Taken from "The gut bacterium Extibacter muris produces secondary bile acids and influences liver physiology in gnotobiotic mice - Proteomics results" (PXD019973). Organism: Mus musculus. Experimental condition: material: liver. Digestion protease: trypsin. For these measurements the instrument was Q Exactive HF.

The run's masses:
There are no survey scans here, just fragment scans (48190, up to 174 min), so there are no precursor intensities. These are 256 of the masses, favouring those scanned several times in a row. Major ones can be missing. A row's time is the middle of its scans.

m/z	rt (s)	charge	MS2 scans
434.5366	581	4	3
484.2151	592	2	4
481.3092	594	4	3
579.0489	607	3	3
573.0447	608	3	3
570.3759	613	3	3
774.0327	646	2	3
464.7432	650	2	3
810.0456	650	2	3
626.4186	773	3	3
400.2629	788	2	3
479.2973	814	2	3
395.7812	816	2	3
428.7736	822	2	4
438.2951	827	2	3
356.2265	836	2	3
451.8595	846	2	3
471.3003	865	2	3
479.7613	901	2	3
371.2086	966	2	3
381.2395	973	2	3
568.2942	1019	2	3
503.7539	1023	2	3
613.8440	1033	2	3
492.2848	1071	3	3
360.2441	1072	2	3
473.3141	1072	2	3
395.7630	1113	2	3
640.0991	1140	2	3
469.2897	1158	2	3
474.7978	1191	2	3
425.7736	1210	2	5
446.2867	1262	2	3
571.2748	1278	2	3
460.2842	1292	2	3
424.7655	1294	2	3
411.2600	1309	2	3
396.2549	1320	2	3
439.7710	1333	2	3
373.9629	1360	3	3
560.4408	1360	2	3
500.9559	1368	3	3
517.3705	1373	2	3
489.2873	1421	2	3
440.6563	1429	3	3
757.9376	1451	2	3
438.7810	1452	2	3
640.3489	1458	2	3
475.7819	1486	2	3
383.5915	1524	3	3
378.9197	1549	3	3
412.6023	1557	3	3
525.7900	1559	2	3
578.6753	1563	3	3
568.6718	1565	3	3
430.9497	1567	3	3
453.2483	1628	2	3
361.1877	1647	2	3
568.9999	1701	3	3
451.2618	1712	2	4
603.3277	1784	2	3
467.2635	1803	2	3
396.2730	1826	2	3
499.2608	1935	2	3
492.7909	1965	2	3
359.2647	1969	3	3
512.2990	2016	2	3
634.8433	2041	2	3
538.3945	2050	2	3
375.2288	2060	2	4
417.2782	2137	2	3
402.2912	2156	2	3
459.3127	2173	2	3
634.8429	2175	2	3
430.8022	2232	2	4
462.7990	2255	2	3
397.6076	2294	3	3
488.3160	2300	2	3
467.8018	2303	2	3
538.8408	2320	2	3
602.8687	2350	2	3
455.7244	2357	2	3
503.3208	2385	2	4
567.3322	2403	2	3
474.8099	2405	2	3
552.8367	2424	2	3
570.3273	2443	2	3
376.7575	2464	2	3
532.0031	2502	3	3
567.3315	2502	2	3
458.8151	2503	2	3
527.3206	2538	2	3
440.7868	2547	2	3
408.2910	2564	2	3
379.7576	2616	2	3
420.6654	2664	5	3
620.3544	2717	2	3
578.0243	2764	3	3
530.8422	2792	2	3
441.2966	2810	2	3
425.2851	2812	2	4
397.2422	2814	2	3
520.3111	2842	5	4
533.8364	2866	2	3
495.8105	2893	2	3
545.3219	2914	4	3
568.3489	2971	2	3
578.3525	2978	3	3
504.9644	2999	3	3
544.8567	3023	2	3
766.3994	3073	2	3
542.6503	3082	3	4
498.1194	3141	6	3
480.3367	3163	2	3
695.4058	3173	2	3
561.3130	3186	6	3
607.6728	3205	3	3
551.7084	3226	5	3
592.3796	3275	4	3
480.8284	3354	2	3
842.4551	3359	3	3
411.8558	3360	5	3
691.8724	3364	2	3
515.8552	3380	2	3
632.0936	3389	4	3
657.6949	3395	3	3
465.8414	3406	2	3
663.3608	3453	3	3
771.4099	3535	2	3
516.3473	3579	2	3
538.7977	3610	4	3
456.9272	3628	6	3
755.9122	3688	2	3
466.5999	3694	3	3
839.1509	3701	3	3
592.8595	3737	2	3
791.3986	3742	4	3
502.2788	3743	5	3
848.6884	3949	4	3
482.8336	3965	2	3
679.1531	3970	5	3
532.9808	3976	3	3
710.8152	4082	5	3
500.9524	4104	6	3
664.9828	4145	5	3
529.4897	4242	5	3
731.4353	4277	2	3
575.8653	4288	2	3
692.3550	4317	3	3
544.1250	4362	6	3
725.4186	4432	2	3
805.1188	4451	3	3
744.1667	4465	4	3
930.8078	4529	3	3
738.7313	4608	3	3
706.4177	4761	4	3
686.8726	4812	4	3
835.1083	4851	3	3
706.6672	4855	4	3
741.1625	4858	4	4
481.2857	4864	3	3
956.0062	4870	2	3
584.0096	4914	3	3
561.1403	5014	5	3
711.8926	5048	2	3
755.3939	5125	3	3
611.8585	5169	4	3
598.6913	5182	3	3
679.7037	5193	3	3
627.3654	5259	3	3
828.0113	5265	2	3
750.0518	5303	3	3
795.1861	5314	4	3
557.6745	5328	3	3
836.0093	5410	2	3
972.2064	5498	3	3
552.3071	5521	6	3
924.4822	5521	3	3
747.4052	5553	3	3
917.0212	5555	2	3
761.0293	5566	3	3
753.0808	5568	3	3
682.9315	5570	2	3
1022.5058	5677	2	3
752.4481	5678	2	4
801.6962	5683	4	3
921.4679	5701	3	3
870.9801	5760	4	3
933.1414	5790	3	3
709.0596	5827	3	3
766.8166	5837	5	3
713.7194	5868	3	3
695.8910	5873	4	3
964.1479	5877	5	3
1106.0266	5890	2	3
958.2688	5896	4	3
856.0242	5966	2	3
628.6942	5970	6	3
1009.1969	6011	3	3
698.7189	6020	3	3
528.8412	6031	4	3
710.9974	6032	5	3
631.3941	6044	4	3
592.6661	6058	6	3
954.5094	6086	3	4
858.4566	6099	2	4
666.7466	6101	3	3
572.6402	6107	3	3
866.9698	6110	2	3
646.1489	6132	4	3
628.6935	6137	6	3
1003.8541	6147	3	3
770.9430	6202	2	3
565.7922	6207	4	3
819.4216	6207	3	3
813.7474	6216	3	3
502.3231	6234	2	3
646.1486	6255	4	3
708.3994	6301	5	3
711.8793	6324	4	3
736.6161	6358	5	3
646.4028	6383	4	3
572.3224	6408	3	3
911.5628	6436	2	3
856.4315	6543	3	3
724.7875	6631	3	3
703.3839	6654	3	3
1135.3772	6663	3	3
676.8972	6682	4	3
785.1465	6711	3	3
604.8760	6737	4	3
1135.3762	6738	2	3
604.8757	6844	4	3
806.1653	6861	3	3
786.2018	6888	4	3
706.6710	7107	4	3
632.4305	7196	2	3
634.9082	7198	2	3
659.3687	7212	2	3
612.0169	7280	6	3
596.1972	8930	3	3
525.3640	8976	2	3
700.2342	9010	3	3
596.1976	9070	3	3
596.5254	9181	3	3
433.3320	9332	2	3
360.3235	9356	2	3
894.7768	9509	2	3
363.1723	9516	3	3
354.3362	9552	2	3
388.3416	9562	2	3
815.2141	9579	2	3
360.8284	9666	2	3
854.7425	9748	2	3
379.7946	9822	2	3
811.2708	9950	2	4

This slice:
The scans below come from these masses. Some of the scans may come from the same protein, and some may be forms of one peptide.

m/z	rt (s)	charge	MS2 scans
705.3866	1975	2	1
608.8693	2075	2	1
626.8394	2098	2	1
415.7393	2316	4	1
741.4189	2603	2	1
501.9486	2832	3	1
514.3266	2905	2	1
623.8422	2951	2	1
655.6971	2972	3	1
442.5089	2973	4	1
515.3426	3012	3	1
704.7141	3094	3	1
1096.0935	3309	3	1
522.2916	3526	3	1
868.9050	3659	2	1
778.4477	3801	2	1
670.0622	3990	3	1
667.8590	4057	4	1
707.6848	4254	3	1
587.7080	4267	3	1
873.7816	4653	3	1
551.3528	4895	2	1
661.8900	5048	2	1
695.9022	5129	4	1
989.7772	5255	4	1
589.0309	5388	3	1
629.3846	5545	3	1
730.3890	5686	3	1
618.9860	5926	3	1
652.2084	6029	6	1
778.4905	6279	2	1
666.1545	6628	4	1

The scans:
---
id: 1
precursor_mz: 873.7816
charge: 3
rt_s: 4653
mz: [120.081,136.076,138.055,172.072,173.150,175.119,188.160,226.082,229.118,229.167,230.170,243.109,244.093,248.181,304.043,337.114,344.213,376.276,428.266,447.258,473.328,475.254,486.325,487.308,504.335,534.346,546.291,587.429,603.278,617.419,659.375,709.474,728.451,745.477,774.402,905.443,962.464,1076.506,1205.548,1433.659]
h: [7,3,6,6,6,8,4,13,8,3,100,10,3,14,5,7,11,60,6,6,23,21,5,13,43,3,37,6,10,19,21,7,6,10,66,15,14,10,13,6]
Matches:
1. [TMT6plex]-NMALDMGNEIDAQNQQIQK[TMT6plex] (confidence 99%)
Protein: Synaptosomal-associated protein 23 (Snap23, O09044)
Marked peaks: y1 (376.28) | y2 (504.34) | y3 (617.42) | y4 (745.48) | b1 (344.21) | b2 (475.25) | b3 (546.29) | b4 (659.38) | b5 (774.40) | b6 (905.44) | b7 (962.46) | b8 (1076.51) | b9 (1205.55) | b11 (1433.66) | y2-H2O (486.33) | y2-NH3 (487.31) | y4-NH3 (728.45) | a2 (447.26) | int(GN) (172.07) | int(NE-H2O) (226.08) | int(LD) (229.12) | int(QN) (243.11) | int(NE) (244.09) | whole tag (230.17)

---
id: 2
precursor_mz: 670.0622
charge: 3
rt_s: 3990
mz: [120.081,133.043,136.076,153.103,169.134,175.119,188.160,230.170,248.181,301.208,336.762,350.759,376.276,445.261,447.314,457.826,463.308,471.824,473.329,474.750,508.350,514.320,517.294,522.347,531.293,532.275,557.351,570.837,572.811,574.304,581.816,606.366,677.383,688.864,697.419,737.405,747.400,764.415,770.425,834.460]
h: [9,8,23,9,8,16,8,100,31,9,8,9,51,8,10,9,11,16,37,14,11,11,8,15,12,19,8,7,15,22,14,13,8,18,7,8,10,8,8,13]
Matches:
1. [TMT6plex]-K[TMT6plex]IIETMPMTEK[TMT6plex] (confidence 99%)
Protein: Acyl-CoA-binding domain-containing protein 5 (Acbd5, Q5XG73)
Marked peaks: y1 (376.28) | y3 (606.37) | y4 (737.41) | y5 (834.46) | b2++ (350.76) | b4++ (471.82) | b5++ (522.35) | b4-NH3++ (463.31) | whole tag (230.17)

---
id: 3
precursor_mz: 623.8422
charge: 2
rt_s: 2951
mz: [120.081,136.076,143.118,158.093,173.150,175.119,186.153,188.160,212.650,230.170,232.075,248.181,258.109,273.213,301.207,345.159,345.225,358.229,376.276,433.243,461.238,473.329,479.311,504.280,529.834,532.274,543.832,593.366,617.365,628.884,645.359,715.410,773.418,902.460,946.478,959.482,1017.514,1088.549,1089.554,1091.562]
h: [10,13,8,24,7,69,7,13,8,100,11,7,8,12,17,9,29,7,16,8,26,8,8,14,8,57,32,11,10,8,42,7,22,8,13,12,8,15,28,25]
Matches:
1. [TMT6plex]-AC[Carbamidomethyl]ALQEGLR (confidence 99%)
Protein: Formimidoyltransferase-cyclodeaminase (Ftcd, Q91XD4)
Marked peaks: y1 (175.12) | y3 (345.23) | y6 (715.41) | y8 (946.48) | b1 (301.21) | b2 (461.24) | b3 (532.27) | b4 (645.36) | b5 (773.42) | b6 (902.46) | b7 (959.48) | y1-NH3 (158.09) | a1 (273.21) | a2 (433.24) | a3 (504.28) | a4 (617.37) | int(C[Carbamidomethyl]A) (232.08) | int(QE) (258.11) | int(C[Carbamidomethyl]AL) (345.16) | whole tag (230.17)

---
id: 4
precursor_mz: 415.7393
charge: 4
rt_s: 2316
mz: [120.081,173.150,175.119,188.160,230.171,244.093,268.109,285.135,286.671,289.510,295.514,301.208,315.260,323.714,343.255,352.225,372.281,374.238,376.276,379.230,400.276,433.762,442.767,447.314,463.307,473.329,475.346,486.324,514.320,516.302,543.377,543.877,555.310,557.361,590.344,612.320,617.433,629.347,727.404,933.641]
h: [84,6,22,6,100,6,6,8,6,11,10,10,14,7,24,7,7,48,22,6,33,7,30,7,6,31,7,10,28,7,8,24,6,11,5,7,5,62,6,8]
Matches:
1. [TMT6plex]-LGNDFHTNK[TMT6plex]R (confidence 99%)
Protein: Small ribosomal subunit protein eS17 (Rps17, P63276)
Marked peaks: y1 (175.12) | y3++ (323.71) | y4++ (374.24) | y5++ (442.77) | y5+++ (295.51) | y6++ (516.30) | b1 (343.26) | b2 (400.28) | b3 (514.32) | b4 (629.35) | y5-H2O++ (433.76) | b4-NH3 (612.32) | a1 (315.26) | a2 (372.28) | a3 (486.32) | int(FH) (285.14) | Imm-F (120.08) | whole tag (230.17)

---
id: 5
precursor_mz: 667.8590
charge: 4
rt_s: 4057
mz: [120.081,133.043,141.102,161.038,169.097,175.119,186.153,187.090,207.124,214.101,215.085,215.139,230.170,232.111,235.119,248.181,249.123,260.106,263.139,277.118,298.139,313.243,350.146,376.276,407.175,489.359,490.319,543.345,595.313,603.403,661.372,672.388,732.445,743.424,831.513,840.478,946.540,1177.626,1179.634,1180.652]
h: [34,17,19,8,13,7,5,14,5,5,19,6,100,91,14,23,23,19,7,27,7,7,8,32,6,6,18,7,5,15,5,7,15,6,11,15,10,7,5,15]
Matches:
1. C[Carbamidomethyl]VFELPAENAK[TMT6plex]PHDVEINK[TMT6plex] (confidence 99%)
Protein: Vesicle-associated membrane protein-associated protein B (Vapb, Q9QY76)
Marked peaks: y1 (376.28) | y2 (490.32) | y3 (603.40) | y4 (732.45) | y5 (831.51) | y6 (946.54) | y8 (1180.65) | b2 (260.11) | b3 (407.18) | a1 (133.04) | a2 (232.11) | int(PA-CO) (141.10) | int(PA) (169.10) | int(PH-CO) (207.12) | int(PH) (235.12) | int(FE-CO) (249.12) | int(FE) (277.12) | int(PAE) (298.14) | int(PHD) (350.15) | int(NAK[TMT6plex]) (543.35) | int(ENAK[TMT6plex]) (672.39) | int(PAENAK[TMT6plex]) (840.48) | Imm-F (120.08) | whole tag (230.17)

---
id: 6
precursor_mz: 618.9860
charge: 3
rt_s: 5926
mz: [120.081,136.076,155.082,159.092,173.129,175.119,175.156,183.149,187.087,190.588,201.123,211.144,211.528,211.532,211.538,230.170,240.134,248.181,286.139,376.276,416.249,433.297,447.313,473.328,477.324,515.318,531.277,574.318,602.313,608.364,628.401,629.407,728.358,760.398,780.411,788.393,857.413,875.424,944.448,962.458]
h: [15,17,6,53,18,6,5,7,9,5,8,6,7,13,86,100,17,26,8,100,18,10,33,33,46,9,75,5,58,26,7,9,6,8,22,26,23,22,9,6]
Matches:
1. [TMT6plex]-WDAWSSLGDMTK[TMT6plex] (confidence 99%)
Protein: Acyl-CoA-binding domain-containing protein 5 (Acbd5, Q5XG73)
Marked peaks: y1 (376.28) | y2 (477.32) | y3 (608.36) | y5 (780.41) | b1 (416.25) | b2 (531.28) | b3 (602.31) | b4 (788.39) | b5 (875.42) | b6 (962.46) | b5-H2O (857.41) | b6-H2O (944.45) | a3 (574.32) | a4 (760.40) | int(SL-CO) (173.13) | int(SL) (201.12) | int(LGD) (286.14) | Imm-W (159.09) | whole tag (230.17)

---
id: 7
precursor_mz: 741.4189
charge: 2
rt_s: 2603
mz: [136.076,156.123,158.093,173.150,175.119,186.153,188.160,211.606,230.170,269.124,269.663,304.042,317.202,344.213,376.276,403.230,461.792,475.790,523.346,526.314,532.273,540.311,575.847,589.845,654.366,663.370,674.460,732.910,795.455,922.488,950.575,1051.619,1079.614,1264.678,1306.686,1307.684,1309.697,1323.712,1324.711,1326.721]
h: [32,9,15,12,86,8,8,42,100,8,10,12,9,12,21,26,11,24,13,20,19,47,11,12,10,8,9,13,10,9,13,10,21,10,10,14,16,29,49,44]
Matches:
1. [TMT6plex]-SK[TMT6plex]FEEVER (confidence 99%)
Protein: Glucosidase 2 subunit beta (Prkcsh, O08795)
Marked peaks: y1 (175.12) | y3 (403.23) | y4 (532.27) | b1 (317.20) | b2 (674.46) | b4 (950.58) | b4++ (475.79) | b5 (1079.61) | b5++ (540.31) | b6++ (589.85) | b7++ (654.37) | y1-NH3 (158.09) | a5 (1051.62) | parent-NH3++ (732.91) | whole tag (230.17)

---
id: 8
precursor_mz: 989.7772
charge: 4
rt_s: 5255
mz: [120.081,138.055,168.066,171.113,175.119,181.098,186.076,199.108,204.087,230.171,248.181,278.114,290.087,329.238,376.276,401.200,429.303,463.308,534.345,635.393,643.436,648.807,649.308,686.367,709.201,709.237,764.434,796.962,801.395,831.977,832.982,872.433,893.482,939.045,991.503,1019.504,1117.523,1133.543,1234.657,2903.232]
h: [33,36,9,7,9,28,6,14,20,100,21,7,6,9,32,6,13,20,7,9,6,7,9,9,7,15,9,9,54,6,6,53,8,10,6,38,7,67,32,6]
Matches:
1. [TMT6plex]-VNNEDAFNPTISSSTSSVTIAK[TMT6plex]PMLEETASK[TMT6plex] (confidence 99%)
Protein: Epidermal growth factor receptor substrate 15 (Eps15, P42567)
Marked peaks: y1 (376.28) | y2 (463.31) | y3 (534.35) | y4 (635.39) | y5 (764.43) | y6 (893.48) | y9 (1234.66) | y11++ (831.98) | y13++ (939.05) | b1 (329.24) | b4 (686.37) | b5 (801.40) | b6 (872.43) | b7 (1019.50) | b8 (1133.54) | a7 (991.50) | int(PT-CO) (171.11) | int(PT-H2O) (181.10) | int(PT) (199.11) | int(AK[TMT6plex]) (429.30) | int(TIAK[TMT6plex]) (643.44) | Imm-F (120.08) | whole tag (230.17)

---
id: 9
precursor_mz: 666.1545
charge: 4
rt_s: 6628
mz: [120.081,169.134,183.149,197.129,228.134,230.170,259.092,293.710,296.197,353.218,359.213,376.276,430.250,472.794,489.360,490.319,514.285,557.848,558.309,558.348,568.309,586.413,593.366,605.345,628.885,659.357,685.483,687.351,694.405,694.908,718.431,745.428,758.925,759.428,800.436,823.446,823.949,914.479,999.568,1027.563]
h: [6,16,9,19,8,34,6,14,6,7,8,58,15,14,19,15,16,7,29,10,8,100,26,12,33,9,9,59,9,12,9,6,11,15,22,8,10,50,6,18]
Matches:
1. [TMT6plex]-EAQELNLPVVGSQLVGLVPLK[TMT6plex] (confidence 99%)
Protein: Formimidoyltransferase-cyclodeaminase (Ftcd, Q91XD4)
Marked peaks: y1 (376.28) | y2 (489.36) | y3 (586.41) | y3++ (293.71) | y4 (685.48) | b1 (359.21) | b2 (430.25) | b3 (558.31) | b4 (687.35) | b5 (800.44) | b6 (914.48) | b7 (1027.56) | a4 (659.36) | a7 (999.57) | int(PV-CO) (169.13) | int(PV) (197.13) | int(LN) (228.13) | int(PVV) (296.20) | int(PVVG) (353.22) | int(PVVGSQ) (568.31) | whole tag (230.17)

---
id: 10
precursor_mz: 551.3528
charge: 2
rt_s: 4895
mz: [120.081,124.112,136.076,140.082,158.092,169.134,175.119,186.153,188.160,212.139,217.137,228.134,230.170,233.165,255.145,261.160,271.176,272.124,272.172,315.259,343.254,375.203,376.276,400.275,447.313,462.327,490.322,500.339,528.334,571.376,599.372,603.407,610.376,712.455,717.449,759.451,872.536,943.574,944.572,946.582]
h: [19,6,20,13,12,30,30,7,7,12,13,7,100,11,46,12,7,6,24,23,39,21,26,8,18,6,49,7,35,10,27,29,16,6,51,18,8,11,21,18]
Matches:
1. [TMT6plex]-IFINLPR (confidence 99%)
Protein: Thioredoxin-like protein 1 (Txnl1, Q8CDN6)
Marked peaks: y1 (175.12) | y2 (272.17) | y6 (759.45) | b1 (343.25) | b2 (490.32) | b3 (603.41) | b4 (717.45) | y1-NH3 (158.09) | y2-NH3 (255.15) | a1 (315.26) | a2 (462.33) | int(IN) (228.13) | int(FI-CO) (233.17) | int(FI) (261.16) | int(FIN) (375.20) | Imm-F (120.08) | whole tag (230.17)
Likely interfering peptide: [TMT6plex]-LGQALTEVYAK[TMT6plex], 3+, precursor 551.00. Ions: y1 (376.28) | b2 (400.28) | y2 (447.31) | b3 (528.33) | b4 (599.37) | y3 (610.38) | b5 (712.46)

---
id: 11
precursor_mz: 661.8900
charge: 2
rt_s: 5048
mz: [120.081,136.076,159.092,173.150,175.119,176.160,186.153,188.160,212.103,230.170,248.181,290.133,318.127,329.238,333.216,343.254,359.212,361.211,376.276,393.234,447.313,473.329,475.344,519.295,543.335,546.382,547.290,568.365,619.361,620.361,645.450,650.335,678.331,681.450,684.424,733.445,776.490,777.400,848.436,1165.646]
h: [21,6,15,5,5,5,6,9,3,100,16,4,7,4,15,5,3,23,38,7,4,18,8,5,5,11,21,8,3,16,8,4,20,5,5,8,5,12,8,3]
Matches:
1. [TMT6plex]-MWMVAVK[TMT6plex] (confidence 99%)
Protein: Acyl-CoA-binding domain-containing protein 5 (Acbd5, Q5XG73)
Marked peaks: y1 (376.28) | y2 (475.34) | y3 (546.38) | y4 (645.45) | y5 (776.49) | b1 (361.21) | b2 (547.29) | b3 (678.33) | b4 (777.40) | b5 (848.44) | a1 (333.22) | a2 (519.30) | a3 (650.34) | int(WM-CO) (290.13) | int(WM) (318.13) | Imm-W (159.09) | whole tag (230.17)

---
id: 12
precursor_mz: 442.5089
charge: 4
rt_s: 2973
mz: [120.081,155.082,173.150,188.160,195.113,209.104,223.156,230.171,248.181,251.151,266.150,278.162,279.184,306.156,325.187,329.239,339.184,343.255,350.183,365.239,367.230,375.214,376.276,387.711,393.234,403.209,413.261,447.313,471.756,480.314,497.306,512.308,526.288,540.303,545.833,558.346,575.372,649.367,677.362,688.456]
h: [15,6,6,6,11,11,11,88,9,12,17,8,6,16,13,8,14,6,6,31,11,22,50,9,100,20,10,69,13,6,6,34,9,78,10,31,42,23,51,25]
Matches:
1. [TMT6plex]-YFHPPAHLQAK[TMT6plex] (confidence 99%)
Protein: Muscleblind-like protein 1 (Mbnl1, Q9JKP5) (or a close relative)
Marked peaks: y1 (376.28) | y2 (447.31) | y3 (575.37) | y4 (688.46) | y5++ (413.26) | y7++ (497.31) | y8++ (545.83) | b1 (393.23) | b2 (540.30) | b3 (677.36) | b3++ (339.18) | b4++ (387.71) | b6++ (471.76) | y3-NH3 (558.35) | a1 (365.24) | a2 (512.31) | a3 (649.37) | int(PP) (195.11) | int(AH) (209.10) | int(HL-CO) (223.16) | int(HL) (251.15) | int(PPA) (266.15) | int(PAH) (306.16) | int(HPPA) (403.21) | Imm-F (120.08) | whole tag (230.17)

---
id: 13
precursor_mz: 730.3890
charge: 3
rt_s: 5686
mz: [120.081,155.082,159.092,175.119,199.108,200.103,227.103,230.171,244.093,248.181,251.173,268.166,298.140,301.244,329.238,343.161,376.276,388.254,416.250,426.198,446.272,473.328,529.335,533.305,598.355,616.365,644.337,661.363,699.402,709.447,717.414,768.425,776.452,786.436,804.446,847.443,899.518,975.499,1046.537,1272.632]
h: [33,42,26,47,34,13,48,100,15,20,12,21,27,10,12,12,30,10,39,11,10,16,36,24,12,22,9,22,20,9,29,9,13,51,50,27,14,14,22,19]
Matches:
1. [TMT6plex]-WLSTSIPEAQWQSSLAR (confidence 99%)
Protein: Fatty acid synthase (Fasn, P19096)
Marked peaks: y1 (175.12) | y4 (446.27) | y5 (533.31) | y6 (661.36) | y7 (847.44) | y8 (975.50) | y9 (1046.54) | y11 (1272.63) | b1 (416.25) | b2 (529.34) | b3 (616.37) | b4 (717.41) | b5 (804.45) | y6-NH3 (644.34) | b3-H2O (598.36) | b4-H2O (699.40) | b5-H2O (786.44) | b6-H2O (899.52) | a1 (388.25) | a5 (776.45) | int(PE-CO) (199.11) | int(AQ) (200.10) | int(PE) (227.10) | int(PEA) (298.14) | int(PEAQ) (426.20) | Imm-W (159.09) | whole tag (230.17)

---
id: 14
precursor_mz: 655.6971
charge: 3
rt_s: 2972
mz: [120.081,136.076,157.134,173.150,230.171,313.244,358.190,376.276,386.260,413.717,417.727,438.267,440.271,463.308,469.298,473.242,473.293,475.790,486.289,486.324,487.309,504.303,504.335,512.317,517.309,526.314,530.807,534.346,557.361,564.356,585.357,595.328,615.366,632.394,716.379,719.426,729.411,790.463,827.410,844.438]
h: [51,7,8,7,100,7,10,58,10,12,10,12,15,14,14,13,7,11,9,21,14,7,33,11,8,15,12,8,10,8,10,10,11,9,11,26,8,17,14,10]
Matches:
1. QK[TMT6plex]QDDFALASQQK[TMT6plex] (confidence 99%)
Protein: 3-ketoacyl-CoA thiolase A, peroxisomal (Acaa1a, Q921H8)
Marked peaks: y1 (376.28) | y2 (504.34) | y3 (632.39) | y4 (719.43) | y5 (790.46) | b2 (486.32) | b4 (729.41) | b5 (844.44) | y2-NH3 (487.31) | y3-NH3 (615.37) | b2-NH3 (469.30) | b5-NH3 (827.41) | b5-H2O++ (413.72) | int(K[TMT6plex]QDD) (716.38) | Imm-F (120.08) | whole tag (230.17)

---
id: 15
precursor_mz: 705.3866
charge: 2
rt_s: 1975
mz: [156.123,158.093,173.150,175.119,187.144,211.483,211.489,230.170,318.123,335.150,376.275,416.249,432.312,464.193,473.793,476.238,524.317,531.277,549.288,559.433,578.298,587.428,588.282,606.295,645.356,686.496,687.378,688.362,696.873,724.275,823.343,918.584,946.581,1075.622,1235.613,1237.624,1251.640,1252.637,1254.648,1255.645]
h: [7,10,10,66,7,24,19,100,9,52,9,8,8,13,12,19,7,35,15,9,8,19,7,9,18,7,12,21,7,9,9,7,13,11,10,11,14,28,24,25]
Matches:
1. [TMT6plex]-K[TMT6plex]VMEEC[Carbamidomethyl]R (confidence 99%)
Protein: Vesicle-associated membrane protein-associated protein B (Vapb, Q9QY76)
Marked peaks: y1 (175.12) | y2 (335.15) | y3 (464.19) | y5 (724.28) | y6 (823.34) | b1 (587.43) | b2 (686.50) | b4 (946.58) | b4++ (473.79) | b5 (1075.62) | y1-NH3 (158.09) | y2-NH3 (318.12) | a1 (559.43) | a4 (918.58) | parent-NH3++ (696.87) | whole tag (230.17)

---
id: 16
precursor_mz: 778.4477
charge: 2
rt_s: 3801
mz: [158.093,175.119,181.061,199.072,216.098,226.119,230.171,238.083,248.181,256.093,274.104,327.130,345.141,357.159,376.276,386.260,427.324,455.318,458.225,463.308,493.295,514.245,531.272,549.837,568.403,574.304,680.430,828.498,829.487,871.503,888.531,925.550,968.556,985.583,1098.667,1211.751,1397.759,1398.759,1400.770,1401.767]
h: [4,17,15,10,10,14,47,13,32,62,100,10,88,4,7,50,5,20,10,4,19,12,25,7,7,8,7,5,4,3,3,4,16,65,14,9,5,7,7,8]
Matches:
1. [Acetyl]-SSGALLPK[TMT6plex]PQMR (confidence 99%)
Protein: Cytochrome c oxidase subunit 6C (Cox6c, Q9CPQ1)
Marked peaks: y1 (175.12) | y4 (531.27) | y5 (888.53) | y6 (985.58) | y6++ (493.30) | y7 (1098.67) | y7++ (549.84) | y8 (1211.75) | b3 (274.10) | b4 (345.14) | b5 (458.23) | y1-NH3 (158.09) | y4-NH3 (514.25) | y5-NH3 (871.50) | y6-NH3 (968.56) | b2-H2O (199.07) | b3-H2O (256.09) | b4-H2O (327.13) | int(SGA) (216.10) | int(PQ) (226.12) | int(PQM) (357.16) | int(PK[TMT6plex]-CO) (427.32) | int(PK[TMT6plex]) (455.32) | int(LPK[TMT6plex]) (568.40) | int(PK[TMT6plex]PQ) (680.43) | whole tag (230.17)

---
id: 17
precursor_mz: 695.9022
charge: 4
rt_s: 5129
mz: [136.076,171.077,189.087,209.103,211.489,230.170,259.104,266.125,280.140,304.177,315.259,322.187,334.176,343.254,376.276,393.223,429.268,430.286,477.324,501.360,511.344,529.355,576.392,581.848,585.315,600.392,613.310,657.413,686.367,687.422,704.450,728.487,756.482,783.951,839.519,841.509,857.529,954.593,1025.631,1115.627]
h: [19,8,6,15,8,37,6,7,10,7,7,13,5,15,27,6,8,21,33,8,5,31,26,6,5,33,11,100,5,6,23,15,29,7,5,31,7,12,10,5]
Matches:
1. [TMT6plex]-ISVAGVTSGNVGYLAHAIHQVTK[TMT6plex] (confidence 99%)
Protein: Aspartate aminotransferase, mitochondrial (Got2, P05202)
Marked peaks: y1 (376.28) | y2 (477.32) | y3 (576.39) | y4 (704.45) | y5 (841.51) | y6 (954.59) | y7 (1025.63) | y8++ (581.85) | y12++ (783.95) | b1 (343.25) | b2 (430.29) | b3 (529.36) | b4 (600.39) | b5 (657.41) | b6 (756.48) | b7 (857.53) | b10 (1115.63) | y4-NH3 (687.42) | b3-H2O (511.34) | b7-H2O (839.52) | a1 (315.26) | a3 (501.36) | a6 (728.49) | int(TS-H2O) (171.08) | int(TS) (189.09) | int(AH) (209.10) | int(SGN) (259.10) | int(HQ) (266.13) | int(AHA) (280.14) | int(LAH) (322.19) | int(GYL) (334.18) | int(LAHA) (393.22) | Imm-Y (136.08) | whole tag (230.17)

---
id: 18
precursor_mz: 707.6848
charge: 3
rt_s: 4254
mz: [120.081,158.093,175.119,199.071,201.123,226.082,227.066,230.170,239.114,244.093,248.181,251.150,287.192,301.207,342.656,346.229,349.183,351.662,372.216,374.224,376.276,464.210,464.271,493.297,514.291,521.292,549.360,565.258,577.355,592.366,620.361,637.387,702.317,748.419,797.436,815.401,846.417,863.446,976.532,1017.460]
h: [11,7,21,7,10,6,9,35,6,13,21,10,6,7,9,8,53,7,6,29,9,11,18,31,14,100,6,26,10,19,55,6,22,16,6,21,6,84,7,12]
Matches:
1. [TMT6plex]-GSFVQDIQSDIHTDSSR (confidence 99%)
Protein: Acyl-CoA-binding domain-containing protein 5 (Acbd5, Q5XG73)
Marked peaks: y1 (175.12) | y3 (349.18) | y4 (464.21) | y5 (565.26) | y6 (702.32) | y6++ (351.66) | y7 (815.40) | y9 (1017.46) | b1 (287.19) | b2 (374.22) | b3 (521.29) | b4 (620.36) | b5 (748.42) | b6 (863.45) | b7 (976.53) | y1-NH3 (158.09) | y6-H2O++ (342.66) | b6-NH3 (846.42) | a2 (346.23) | a3 (493.30) | a4 (592.37) | int(HT) (239.11) | int(QD) (244.09) | int(IH) (251.15) | Imm-F (120.08) | whole tag (230.17)

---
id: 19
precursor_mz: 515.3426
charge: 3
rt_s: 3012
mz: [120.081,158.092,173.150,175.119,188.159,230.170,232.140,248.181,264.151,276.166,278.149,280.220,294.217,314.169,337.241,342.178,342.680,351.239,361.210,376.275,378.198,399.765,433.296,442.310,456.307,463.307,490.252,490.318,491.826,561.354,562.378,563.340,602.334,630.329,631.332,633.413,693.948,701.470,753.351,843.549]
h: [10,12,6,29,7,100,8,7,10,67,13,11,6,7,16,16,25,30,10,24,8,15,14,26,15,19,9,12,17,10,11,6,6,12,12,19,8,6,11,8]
Matches:
1. [TMT6plex]-K[TMT6plex]NPLAVSK[TMT6plex] (confidence 99%)
Protein: 2-Hydroxyacid oxidase 1 (Hao1, Q9WU19)
Marked peaks: y1 (376.28) | y2 (463.31) | y3 (562.38) | y4 (633.41) | y6 (843.55) | b1++ (294.22) | b2 (701.47) | b2++ (351.24) | b3++ (399.77) | b4++ (456.31) | b5++ (491.83) | whole tag (230.17)

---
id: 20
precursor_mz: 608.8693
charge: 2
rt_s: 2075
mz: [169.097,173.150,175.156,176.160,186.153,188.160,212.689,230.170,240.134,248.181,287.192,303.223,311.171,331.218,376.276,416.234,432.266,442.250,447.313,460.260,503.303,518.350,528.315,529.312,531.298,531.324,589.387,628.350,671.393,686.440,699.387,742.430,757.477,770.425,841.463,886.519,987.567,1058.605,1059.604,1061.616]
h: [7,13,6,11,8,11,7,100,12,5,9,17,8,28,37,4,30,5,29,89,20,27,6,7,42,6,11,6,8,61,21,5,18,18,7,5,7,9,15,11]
Matches:
1. [TMT6plex]-TEAPAAAK[TMT6plex] (confidence 99%)
Protein: Vesicle-associated membrane protein-associated protein B (Vapb, Q9QY76)
Marked peaks: y1 (376.28) | y2 (447.31) | y3 (518.35) | y4 (589.39) | y5 (686.44) | y6 (757.48) | y7 (886.52) | b1 (331.22) | b2 (460.26) | b3 (531.30) | b4 (628.35) | b5 (699.39) | b6 (770.43) | b7 (841.46) | b2-H2O (442.25) | a1 (303.22) | a2 (432.27) | a3 (503.30) | a5 (671.39) | a6 (742.43) | int(AP) (169.10) | int(APA) (240.13) | int(APAA) (311.17) | whole tag (230.17)

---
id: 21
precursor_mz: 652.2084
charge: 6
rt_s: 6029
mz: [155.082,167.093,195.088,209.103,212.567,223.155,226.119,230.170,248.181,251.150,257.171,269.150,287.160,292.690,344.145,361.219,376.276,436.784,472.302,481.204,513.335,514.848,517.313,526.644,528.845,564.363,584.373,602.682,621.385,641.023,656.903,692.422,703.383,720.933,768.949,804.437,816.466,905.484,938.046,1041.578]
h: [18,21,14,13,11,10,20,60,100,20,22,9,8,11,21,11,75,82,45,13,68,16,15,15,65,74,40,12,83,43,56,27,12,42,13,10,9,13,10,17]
Matches: unknown

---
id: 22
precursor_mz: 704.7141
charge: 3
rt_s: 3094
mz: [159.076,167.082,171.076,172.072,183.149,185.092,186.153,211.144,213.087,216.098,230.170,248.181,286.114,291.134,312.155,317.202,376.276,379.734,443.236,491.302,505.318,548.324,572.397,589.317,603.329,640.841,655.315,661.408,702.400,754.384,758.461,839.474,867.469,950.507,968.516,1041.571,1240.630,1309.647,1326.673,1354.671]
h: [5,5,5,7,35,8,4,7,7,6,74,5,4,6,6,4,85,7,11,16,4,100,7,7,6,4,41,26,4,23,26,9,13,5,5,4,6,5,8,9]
Matches:
1. [TMT6plex]-SMEK[TMT6plex]ENMAVEEK[TMT6plex] (confidence 90%)
Protein: Coiled-coil domain-containing protein 9 (Ccdc9, Q8VC31)
Marked peaks: y1 (376.28) | y2 (505.32) | b1 (317.20) | b6++ (589.32) | whole tag (230.17)

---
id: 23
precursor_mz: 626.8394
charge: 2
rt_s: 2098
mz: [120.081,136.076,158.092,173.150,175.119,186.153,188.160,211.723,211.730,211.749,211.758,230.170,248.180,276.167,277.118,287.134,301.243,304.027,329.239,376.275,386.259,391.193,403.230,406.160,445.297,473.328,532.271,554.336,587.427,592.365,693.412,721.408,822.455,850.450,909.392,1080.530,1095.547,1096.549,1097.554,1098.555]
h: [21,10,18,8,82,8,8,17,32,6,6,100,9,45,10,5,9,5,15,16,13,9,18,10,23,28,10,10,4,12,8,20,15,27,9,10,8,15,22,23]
Relative to scan 7, the neutral mass is about 229.16 Da lighter. Recurring here: that scan's y1, y3 and y4. Shifted by that mass: that scan's b2 to 445.30, b4 to 721.41, b5 to 850.45.
Matches:
1. SK[TMT6plex]FEEVER (confidence 98%)
Protein: Glucosidase 2 subunit beta (Prkcsh, O08795)
Marked peaks: y1 (175.12) | y3 (403.23) | y4 (532.27) | b2 (445.30) | b3 (592.37) | b4 (721.41) | b5 (850.45) | y1-NH3 (158.09) | y2-NH3 (287.13) | a4 (693.41) | a5 (822.46) | int(FEE) (406.16) | Imm-F (120.08) | whole tag (230.17)

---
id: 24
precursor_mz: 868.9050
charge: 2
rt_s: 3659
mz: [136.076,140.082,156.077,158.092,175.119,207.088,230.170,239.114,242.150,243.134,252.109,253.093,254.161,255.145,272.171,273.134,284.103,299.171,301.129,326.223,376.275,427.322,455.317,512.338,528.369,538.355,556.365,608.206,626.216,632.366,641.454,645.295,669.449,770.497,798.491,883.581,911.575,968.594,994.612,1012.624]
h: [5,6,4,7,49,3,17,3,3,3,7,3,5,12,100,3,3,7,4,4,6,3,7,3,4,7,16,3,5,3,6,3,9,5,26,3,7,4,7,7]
Matches: no confident match

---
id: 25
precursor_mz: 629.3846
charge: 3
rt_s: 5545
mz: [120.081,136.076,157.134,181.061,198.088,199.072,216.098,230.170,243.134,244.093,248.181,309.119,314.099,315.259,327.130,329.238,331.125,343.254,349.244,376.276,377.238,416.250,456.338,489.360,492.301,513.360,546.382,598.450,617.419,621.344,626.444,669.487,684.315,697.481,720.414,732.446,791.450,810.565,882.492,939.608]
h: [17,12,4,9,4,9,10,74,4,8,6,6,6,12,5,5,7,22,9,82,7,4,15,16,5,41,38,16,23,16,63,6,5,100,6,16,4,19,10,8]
Matches:
1. [TMT6plex]-ILGLAIESQDAGIK[TMT6plex] (confidence 99%)
Protein: Synaptosomal-associated protein 23 (Snap23, O09044)
Marked peaks: y1 (376.28) | y2 (489.36) | y3 (546.38) | y4 (617.42) | y5 (732.45) | b1 (343.25) | b2 (456.34) | b3 (513.36) | b4 (626.44) | b5 (697.48) | b6 (810.57) | b7 (939.61) | a1 (315.26) | a4 (598.45) | a5 (669.49) | int(SQ-H2O) (198.09) | int(SQ) (216.10) | int(IE) (243.13) | int(QD) (244.09) | int(SQD) (331.13) | whole tag (230.17)

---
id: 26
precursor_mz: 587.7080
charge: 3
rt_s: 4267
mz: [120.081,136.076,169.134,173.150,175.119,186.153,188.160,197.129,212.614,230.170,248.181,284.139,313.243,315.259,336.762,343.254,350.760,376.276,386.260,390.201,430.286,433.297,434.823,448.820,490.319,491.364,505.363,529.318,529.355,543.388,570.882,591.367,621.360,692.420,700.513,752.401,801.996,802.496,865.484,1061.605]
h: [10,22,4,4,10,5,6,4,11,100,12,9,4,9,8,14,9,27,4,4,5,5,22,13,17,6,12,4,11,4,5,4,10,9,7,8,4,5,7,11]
Matches:
1. [TMT6plex]-IK[TMT6plex]PVLMMNK[TMT6plex] (confidence 99%)
Protein: Elongation factor 2 (Eef2, P58252)
Marked peaks: y1 (376.28) | y2 (490.32) | y3 (621.36) | y4 (752.40) | y5 (865.48) | y7 (1061.61) | b1 (343.25) | b2 (700.51) | b2++ (350.76) | b4++ (448.82) | b5++ (505.36) | b6++ (570.88) | a1 (315.26) | whole tag (230.17)

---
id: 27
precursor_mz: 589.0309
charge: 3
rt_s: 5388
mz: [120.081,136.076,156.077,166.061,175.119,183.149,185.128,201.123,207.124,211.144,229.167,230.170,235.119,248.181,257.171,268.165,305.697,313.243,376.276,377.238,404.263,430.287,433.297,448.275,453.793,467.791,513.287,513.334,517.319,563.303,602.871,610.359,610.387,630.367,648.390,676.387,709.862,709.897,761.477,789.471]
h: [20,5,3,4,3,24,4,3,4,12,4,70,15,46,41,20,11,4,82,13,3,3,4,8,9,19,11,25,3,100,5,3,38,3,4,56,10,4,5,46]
Matches:
1. [TMT6plex]-FADILPLGVPHK[TMT6plex] (confidence 99%)
Protein: Cytochrome P450 (Cyp2d22, Q9JKY7)
Marked peaks: y1 (376.28) | y2 (513.33) | y2++ (257.17) | y3 (610.39) | y3++ (305.70) | b1 (377.24) | b2 (448.28) | b3 (563.30) | b4 (676.39) | b5 (789.47) | a4 (648.39) | a5 (761.48) | int(LP-CO) (183.15) | int(PH-CO) (207.12) | int(LP) (211.14) | int(PH) (235.12) | int(PLG) (268.17) | Imm-F (120.08) | whole tag (230.17)

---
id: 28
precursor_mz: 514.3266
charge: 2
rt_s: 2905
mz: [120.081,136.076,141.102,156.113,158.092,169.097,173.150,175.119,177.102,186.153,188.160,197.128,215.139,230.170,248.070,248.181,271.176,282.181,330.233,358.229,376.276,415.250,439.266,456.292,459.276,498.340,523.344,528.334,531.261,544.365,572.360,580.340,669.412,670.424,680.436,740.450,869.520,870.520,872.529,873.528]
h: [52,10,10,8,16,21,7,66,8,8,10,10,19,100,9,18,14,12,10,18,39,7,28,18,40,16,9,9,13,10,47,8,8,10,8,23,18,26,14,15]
Matches:
1. [TMT6plex]-QTLPAIR (confidence 98%)
Protein: Formimidoyltransferase-cyclodeaminase (Ftcd, Q91XD4)
Marked peaks: y1 (175.12) | y4 (456.29) | y6 (670.42) | b1 (358.23) | b2 (459.28) | b3 (572.36) | b4 (669.41) | b5 (740.45) | y1-NH3 (158.09) | y2-NH3 (271.18) | y4-NH3 (439.27) | a1 (330.23) | a3 (544.37) | int(LPA) (282.18) | whole tag (230.17)

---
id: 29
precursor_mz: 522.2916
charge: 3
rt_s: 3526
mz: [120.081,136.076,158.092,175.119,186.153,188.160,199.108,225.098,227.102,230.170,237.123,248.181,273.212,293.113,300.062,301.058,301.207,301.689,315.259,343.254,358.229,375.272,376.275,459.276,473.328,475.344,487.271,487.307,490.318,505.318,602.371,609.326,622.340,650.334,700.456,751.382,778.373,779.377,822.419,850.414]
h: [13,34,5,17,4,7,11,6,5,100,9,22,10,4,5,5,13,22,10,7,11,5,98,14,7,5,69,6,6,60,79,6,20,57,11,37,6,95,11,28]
Matches:
1. [TMT6plex]-AGEYEALPEK[TMT6plex] (confidence 99%)
Protein: Formimidoyltransferase-cyclodeaminase (Ftcd, Q91XD4)
Marked peaks: y1 (376.28) | y2 (505.32) | y3 (602.37) | y3++ (301.69) | b1 (301.21) | b2 (358.23) | b3 (487.27) | b4 (650.33) | b5 (779.38) | b6 (850.41) | y2-H2O (487.31) | a1 (273.21) | a3 (459.28) | a4 (622.34) | a5 (751.38) | a6 (822.42) | int(PE-CO) (199.11) | int(PE) (227.10) | int(EY) (293.11) | Imm-Y (136.08) | whole tag (230.17)

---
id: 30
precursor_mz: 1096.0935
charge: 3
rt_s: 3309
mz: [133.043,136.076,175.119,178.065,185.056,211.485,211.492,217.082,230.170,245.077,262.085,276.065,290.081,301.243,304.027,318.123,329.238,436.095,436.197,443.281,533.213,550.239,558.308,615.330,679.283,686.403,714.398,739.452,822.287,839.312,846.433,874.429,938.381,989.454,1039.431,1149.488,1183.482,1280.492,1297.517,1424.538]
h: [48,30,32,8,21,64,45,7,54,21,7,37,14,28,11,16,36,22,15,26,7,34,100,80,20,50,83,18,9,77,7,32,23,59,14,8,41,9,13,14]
Matches:
1. [TMT6plex]-VNDGVC[Carbamidomethyl]DC[Carbamidomethyl]C[Carbamidomethyl]DGTDEYNSGTVC[Carbamidomethyl]ENTC[Carbamidomethyl]R (confidence 99%)
Protein: Glucosidase 2 subunit beta (Prkcsh, O08795)
Marked peaks: y1 (175.12) | y3 (436.20) | y4 (550.24) | y5 (679.28) | y6 (839.31) | y7 (938.38) | y8 (1039.43) | y10 (1183.48) | y11 (1297.52) | b1 (329.24) | b2 (443.28) | b3 (558.31) | b4 (615.33) | b5 (714.40) | b6 (874.43) | b7 (989.45) | b8 (1149.49) | b10 (1424.54) | y2-NH3 (318.12) | y4-NH3 (533.21) | y6-NH3 (822.29) | y11-NH3 (1280.49) | a1 (301.24) | a5 (686.40) | a6 (846.43) | int(TD) (217.08) | int(DE) (245.08) | int(TC[Carbamidomethyl]) (262.09) | int(C[Carbamidomethyl]D) (276.07) | int(C[Carbamidomethyl]E) (290.08) | int(C[Carbamidomethyl]DC[Carbamidomethyl]) (436.10) | Imm-C(cam) (133.04) | Imm-Y (136.08) | whole tag (230.17)

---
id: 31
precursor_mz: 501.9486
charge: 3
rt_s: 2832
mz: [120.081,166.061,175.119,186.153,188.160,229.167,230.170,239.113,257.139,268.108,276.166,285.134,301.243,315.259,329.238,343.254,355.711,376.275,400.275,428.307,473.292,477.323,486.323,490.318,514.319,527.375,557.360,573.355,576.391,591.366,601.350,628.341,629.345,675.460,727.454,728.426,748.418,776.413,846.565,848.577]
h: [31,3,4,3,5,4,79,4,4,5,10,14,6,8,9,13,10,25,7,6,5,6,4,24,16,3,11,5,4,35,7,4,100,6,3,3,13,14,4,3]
Relative to scan 4, this peptide measures about 156.10 Da lighter. Shared peaks include scan 4's b1, b2, b3 and b4.
Matches:
1. [TMT6plex]-LGNDFHTNK[TMT6plex] (confidence 99%)
Protein: Small ribosomal subunit protein eS17 (Rps17, P63276)
Marked peaks: y1 (376.28) | y2 (490.32) | y3 (591.37) | y4 (728.43) | b1 (343.25) | b2 (400.28) | b3 (514.32) | b4 (629.35) | b5 (776.41) | y2-NH3 (473.29) | y3-H2O (573.36) | y4-H2O++ (355.71) | a1 (315.26) | a3 (486.32) | a4 (601.35) | a5 (748.42) | int(HT) (239.11) | int(FH-CO) (257.14) | int(FH) (285.13) | Imm-F (120.08) | whole tag (230.17)

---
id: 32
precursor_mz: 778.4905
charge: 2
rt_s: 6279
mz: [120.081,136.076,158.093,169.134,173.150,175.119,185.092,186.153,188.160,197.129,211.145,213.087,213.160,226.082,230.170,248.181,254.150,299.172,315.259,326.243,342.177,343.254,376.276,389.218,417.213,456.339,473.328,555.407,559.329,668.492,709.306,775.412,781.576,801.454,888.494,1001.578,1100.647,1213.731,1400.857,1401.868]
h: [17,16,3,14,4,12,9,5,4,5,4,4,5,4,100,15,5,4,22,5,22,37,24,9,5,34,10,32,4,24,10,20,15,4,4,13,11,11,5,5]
Matches:
1. [TMT6plex]-LLVLLPVGYPSR (confidence 99%)
Protein: Iodotyrosine deiodinase 1 (Iyd, Q9DCX8)
Marked peaks: y1 (175.12) | y7 (775.41) | y8 (888.49) | y9 (1001.58) | y10 (1100.65) | y11 (1213.73) | b1 (343.25) | b2 (456.34) | b3 (555.41) | b4 (668.49) | b5 (781.58) | y1-NH3 (158.09) | y3-NH3 (342.18) | a1 (315.26) | int(PV-CO) (169.13) | int(PS) (185.09) | int(PV) (197.13) | int(LP) (211.15) | int(LV) (213.16) | int(PVG) (254.15) | int(LVL) (326.24) | int(PVGY) (417.21) | Imm-Y (136.08) | whole tag (230.17)

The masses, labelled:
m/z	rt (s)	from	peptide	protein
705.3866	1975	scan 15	[TMT6plex]-K[TMT6plex]VMEEC[Carbamidomethyl]R	Vapb
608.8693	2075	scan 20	[TMT6plex]-TEAPAAAK[TMT6plex]	Vapb
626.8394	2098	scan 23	SK[TMT6plex]FEEVER	Prkcsh
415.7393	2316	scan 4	[TMT6plex]-LGNDFHTNK[TMT6plex]R	Rps17
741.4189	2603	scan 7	[TMT6plex]-SK[TMT6plex]FEEVER	Prkcsh
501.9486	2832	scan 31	[TMT6plex]-LGNDFHTNK[TMT6plex]	Rps17
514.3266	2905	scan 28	[TMT6plex]-QTLPAIR	Ftcd
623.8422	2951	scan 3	[TMT6plex]-AC[Carbamidomethyl]ALQEGLR	Ftcd
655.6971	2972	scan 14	QK[TMT6plex]QDDFALASQQK[TMT6plex]	Acaa1a
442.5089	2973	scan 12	[TMT6plex]-YFHPPAHLQAK[TMT6plex]	Mbnl1 (or a close relative)
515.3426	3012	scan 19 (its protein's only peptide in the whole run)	[TMT6plex]-K[TMT6plex]NPLAVSK[TMT6plex]	Hao1 (rests on one peptide)
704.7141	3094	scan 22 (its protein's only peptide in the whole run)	[TMT6plex]-SMEK[TMT6plex]ENMAVEEK[TMT6plex]	Ccdc9 (rests on one peptide)
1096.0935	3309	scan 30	[TMT6plex]-VNDGVC[Carbamidomethyl]DC[Carbamidomethyl]C[Carbamidomethyl]DGTDEYNSGTVC[Carbamidomethyl]ENTC[Carbamidomethyl]R	Prkcsh
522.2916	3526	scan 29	[TMT6plex]-AGEYEALPEK[TMT6plex]	Ftcd
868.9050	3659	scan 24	unknown	-
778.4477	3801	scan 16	[Acetyl]-SSGALLPK[TMT6plex]PQMR	Cox6c
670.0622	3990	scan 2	[TMT6plex]-K[TMT6plex]IIETMPMTEK[TMT6plex]	Acbd5
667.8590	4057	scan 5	C[Carbamidomethyl]VFELPAENAK[TMT6plex]PHDVEINK[TMT6plex]	Vapb
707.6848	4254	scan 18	[TMT6plex]-GSFVQDIQSDIHTDSSR	Acbd5
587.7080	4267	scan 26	[TMT6plex]-IK[TMT6plex]PVLMMNK[TMT6plex]	Eef2
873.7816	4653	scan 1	[TMT6plex]-NMALDMGNEIDAQNQQIQK[TMT6plex]	Snap23
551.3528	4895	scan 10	[TMT6plex]-IFINLPR	Txnl1
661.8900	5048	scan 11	[TMT6plex]-MWMVAVK[TMT6plex]	Acbd5
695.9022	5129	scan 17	[TMT6plex]-ISVAGVTSGNVGYLAHAIHQVTK[TMT6plex]	Got2
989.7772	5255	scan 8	[TMT6plex]-VNNEDAFNPTISSSTSSVTIAK[TMT6plex]PMLEETASK[TMT6plex]	Eps15
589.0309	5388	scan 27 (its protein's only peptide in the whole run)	[TMT6plex]-FADILPLGVPHK[TMT6plex]	Cyp2d22 (rests on one peptide)
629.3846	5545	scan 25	[TMT6plex]-ILGLAIESQDAGIK[TMT6plex]	Snap23
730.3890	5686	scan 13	[TMT6plex]-WLSTSIPEAQWQSSLAR	Fasn
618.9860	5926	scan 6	[TMT6plex]-WDAWSSLGDMTK[TMT6plex]	Acbd5
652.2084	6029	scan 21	unknown	-
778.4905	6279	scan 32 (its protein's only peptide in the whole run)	[TMT6plex]-LLVLLPVGYPSR	Iyd (rests on one peptide)
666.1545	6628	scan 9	[TMT6plex]-EAQELNLPVVGSQLVGLVPLK[TMT6plex]	Ftcd

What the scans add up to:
- Scans 1 and 25: 2 peptides of Synaptosomal-associated protein 23 (Snap23, O09044). These scans cover residues 27-40 and 167-185 of its 210 residues.
- Scans 2, 6, 11 and 18: 4 peptides of Acyl-CoA-binding domain-containing protein 5 (Acbd5, Q5XG73). These scans cover residues 102-113, 126-136, 232-248 and 343-349 of its 508 residues.
- Scans 3, 9, 28 and 29: 4 peptides of Formimidoyltransferase-cyclodeaminase (Ftcd, Q91XD4). These scans cover residues 136-152, 256-276 and 437-445 of its 541 residues.
- Scans 4 and 31: 2 peptides of Small ribosomal subunit protein eS17 (Rps17, P63276). These scans cover residues 24-33 of its 135 residues.
- Scans 5, 15 and 20: 3 peptides of Vesicle-associated membrane protein-associated protein B (Vapb, Q9QY76). These scans cover residues 121-139, 148-155 and 168-174 of its 243 residues.
- Scans 7, 23 and 30: 2 peptides of Glucosidase 2 subunit beta (Prkcsh, O08795). These scans cover residues 92-117 and 368-375 of its 521 residues.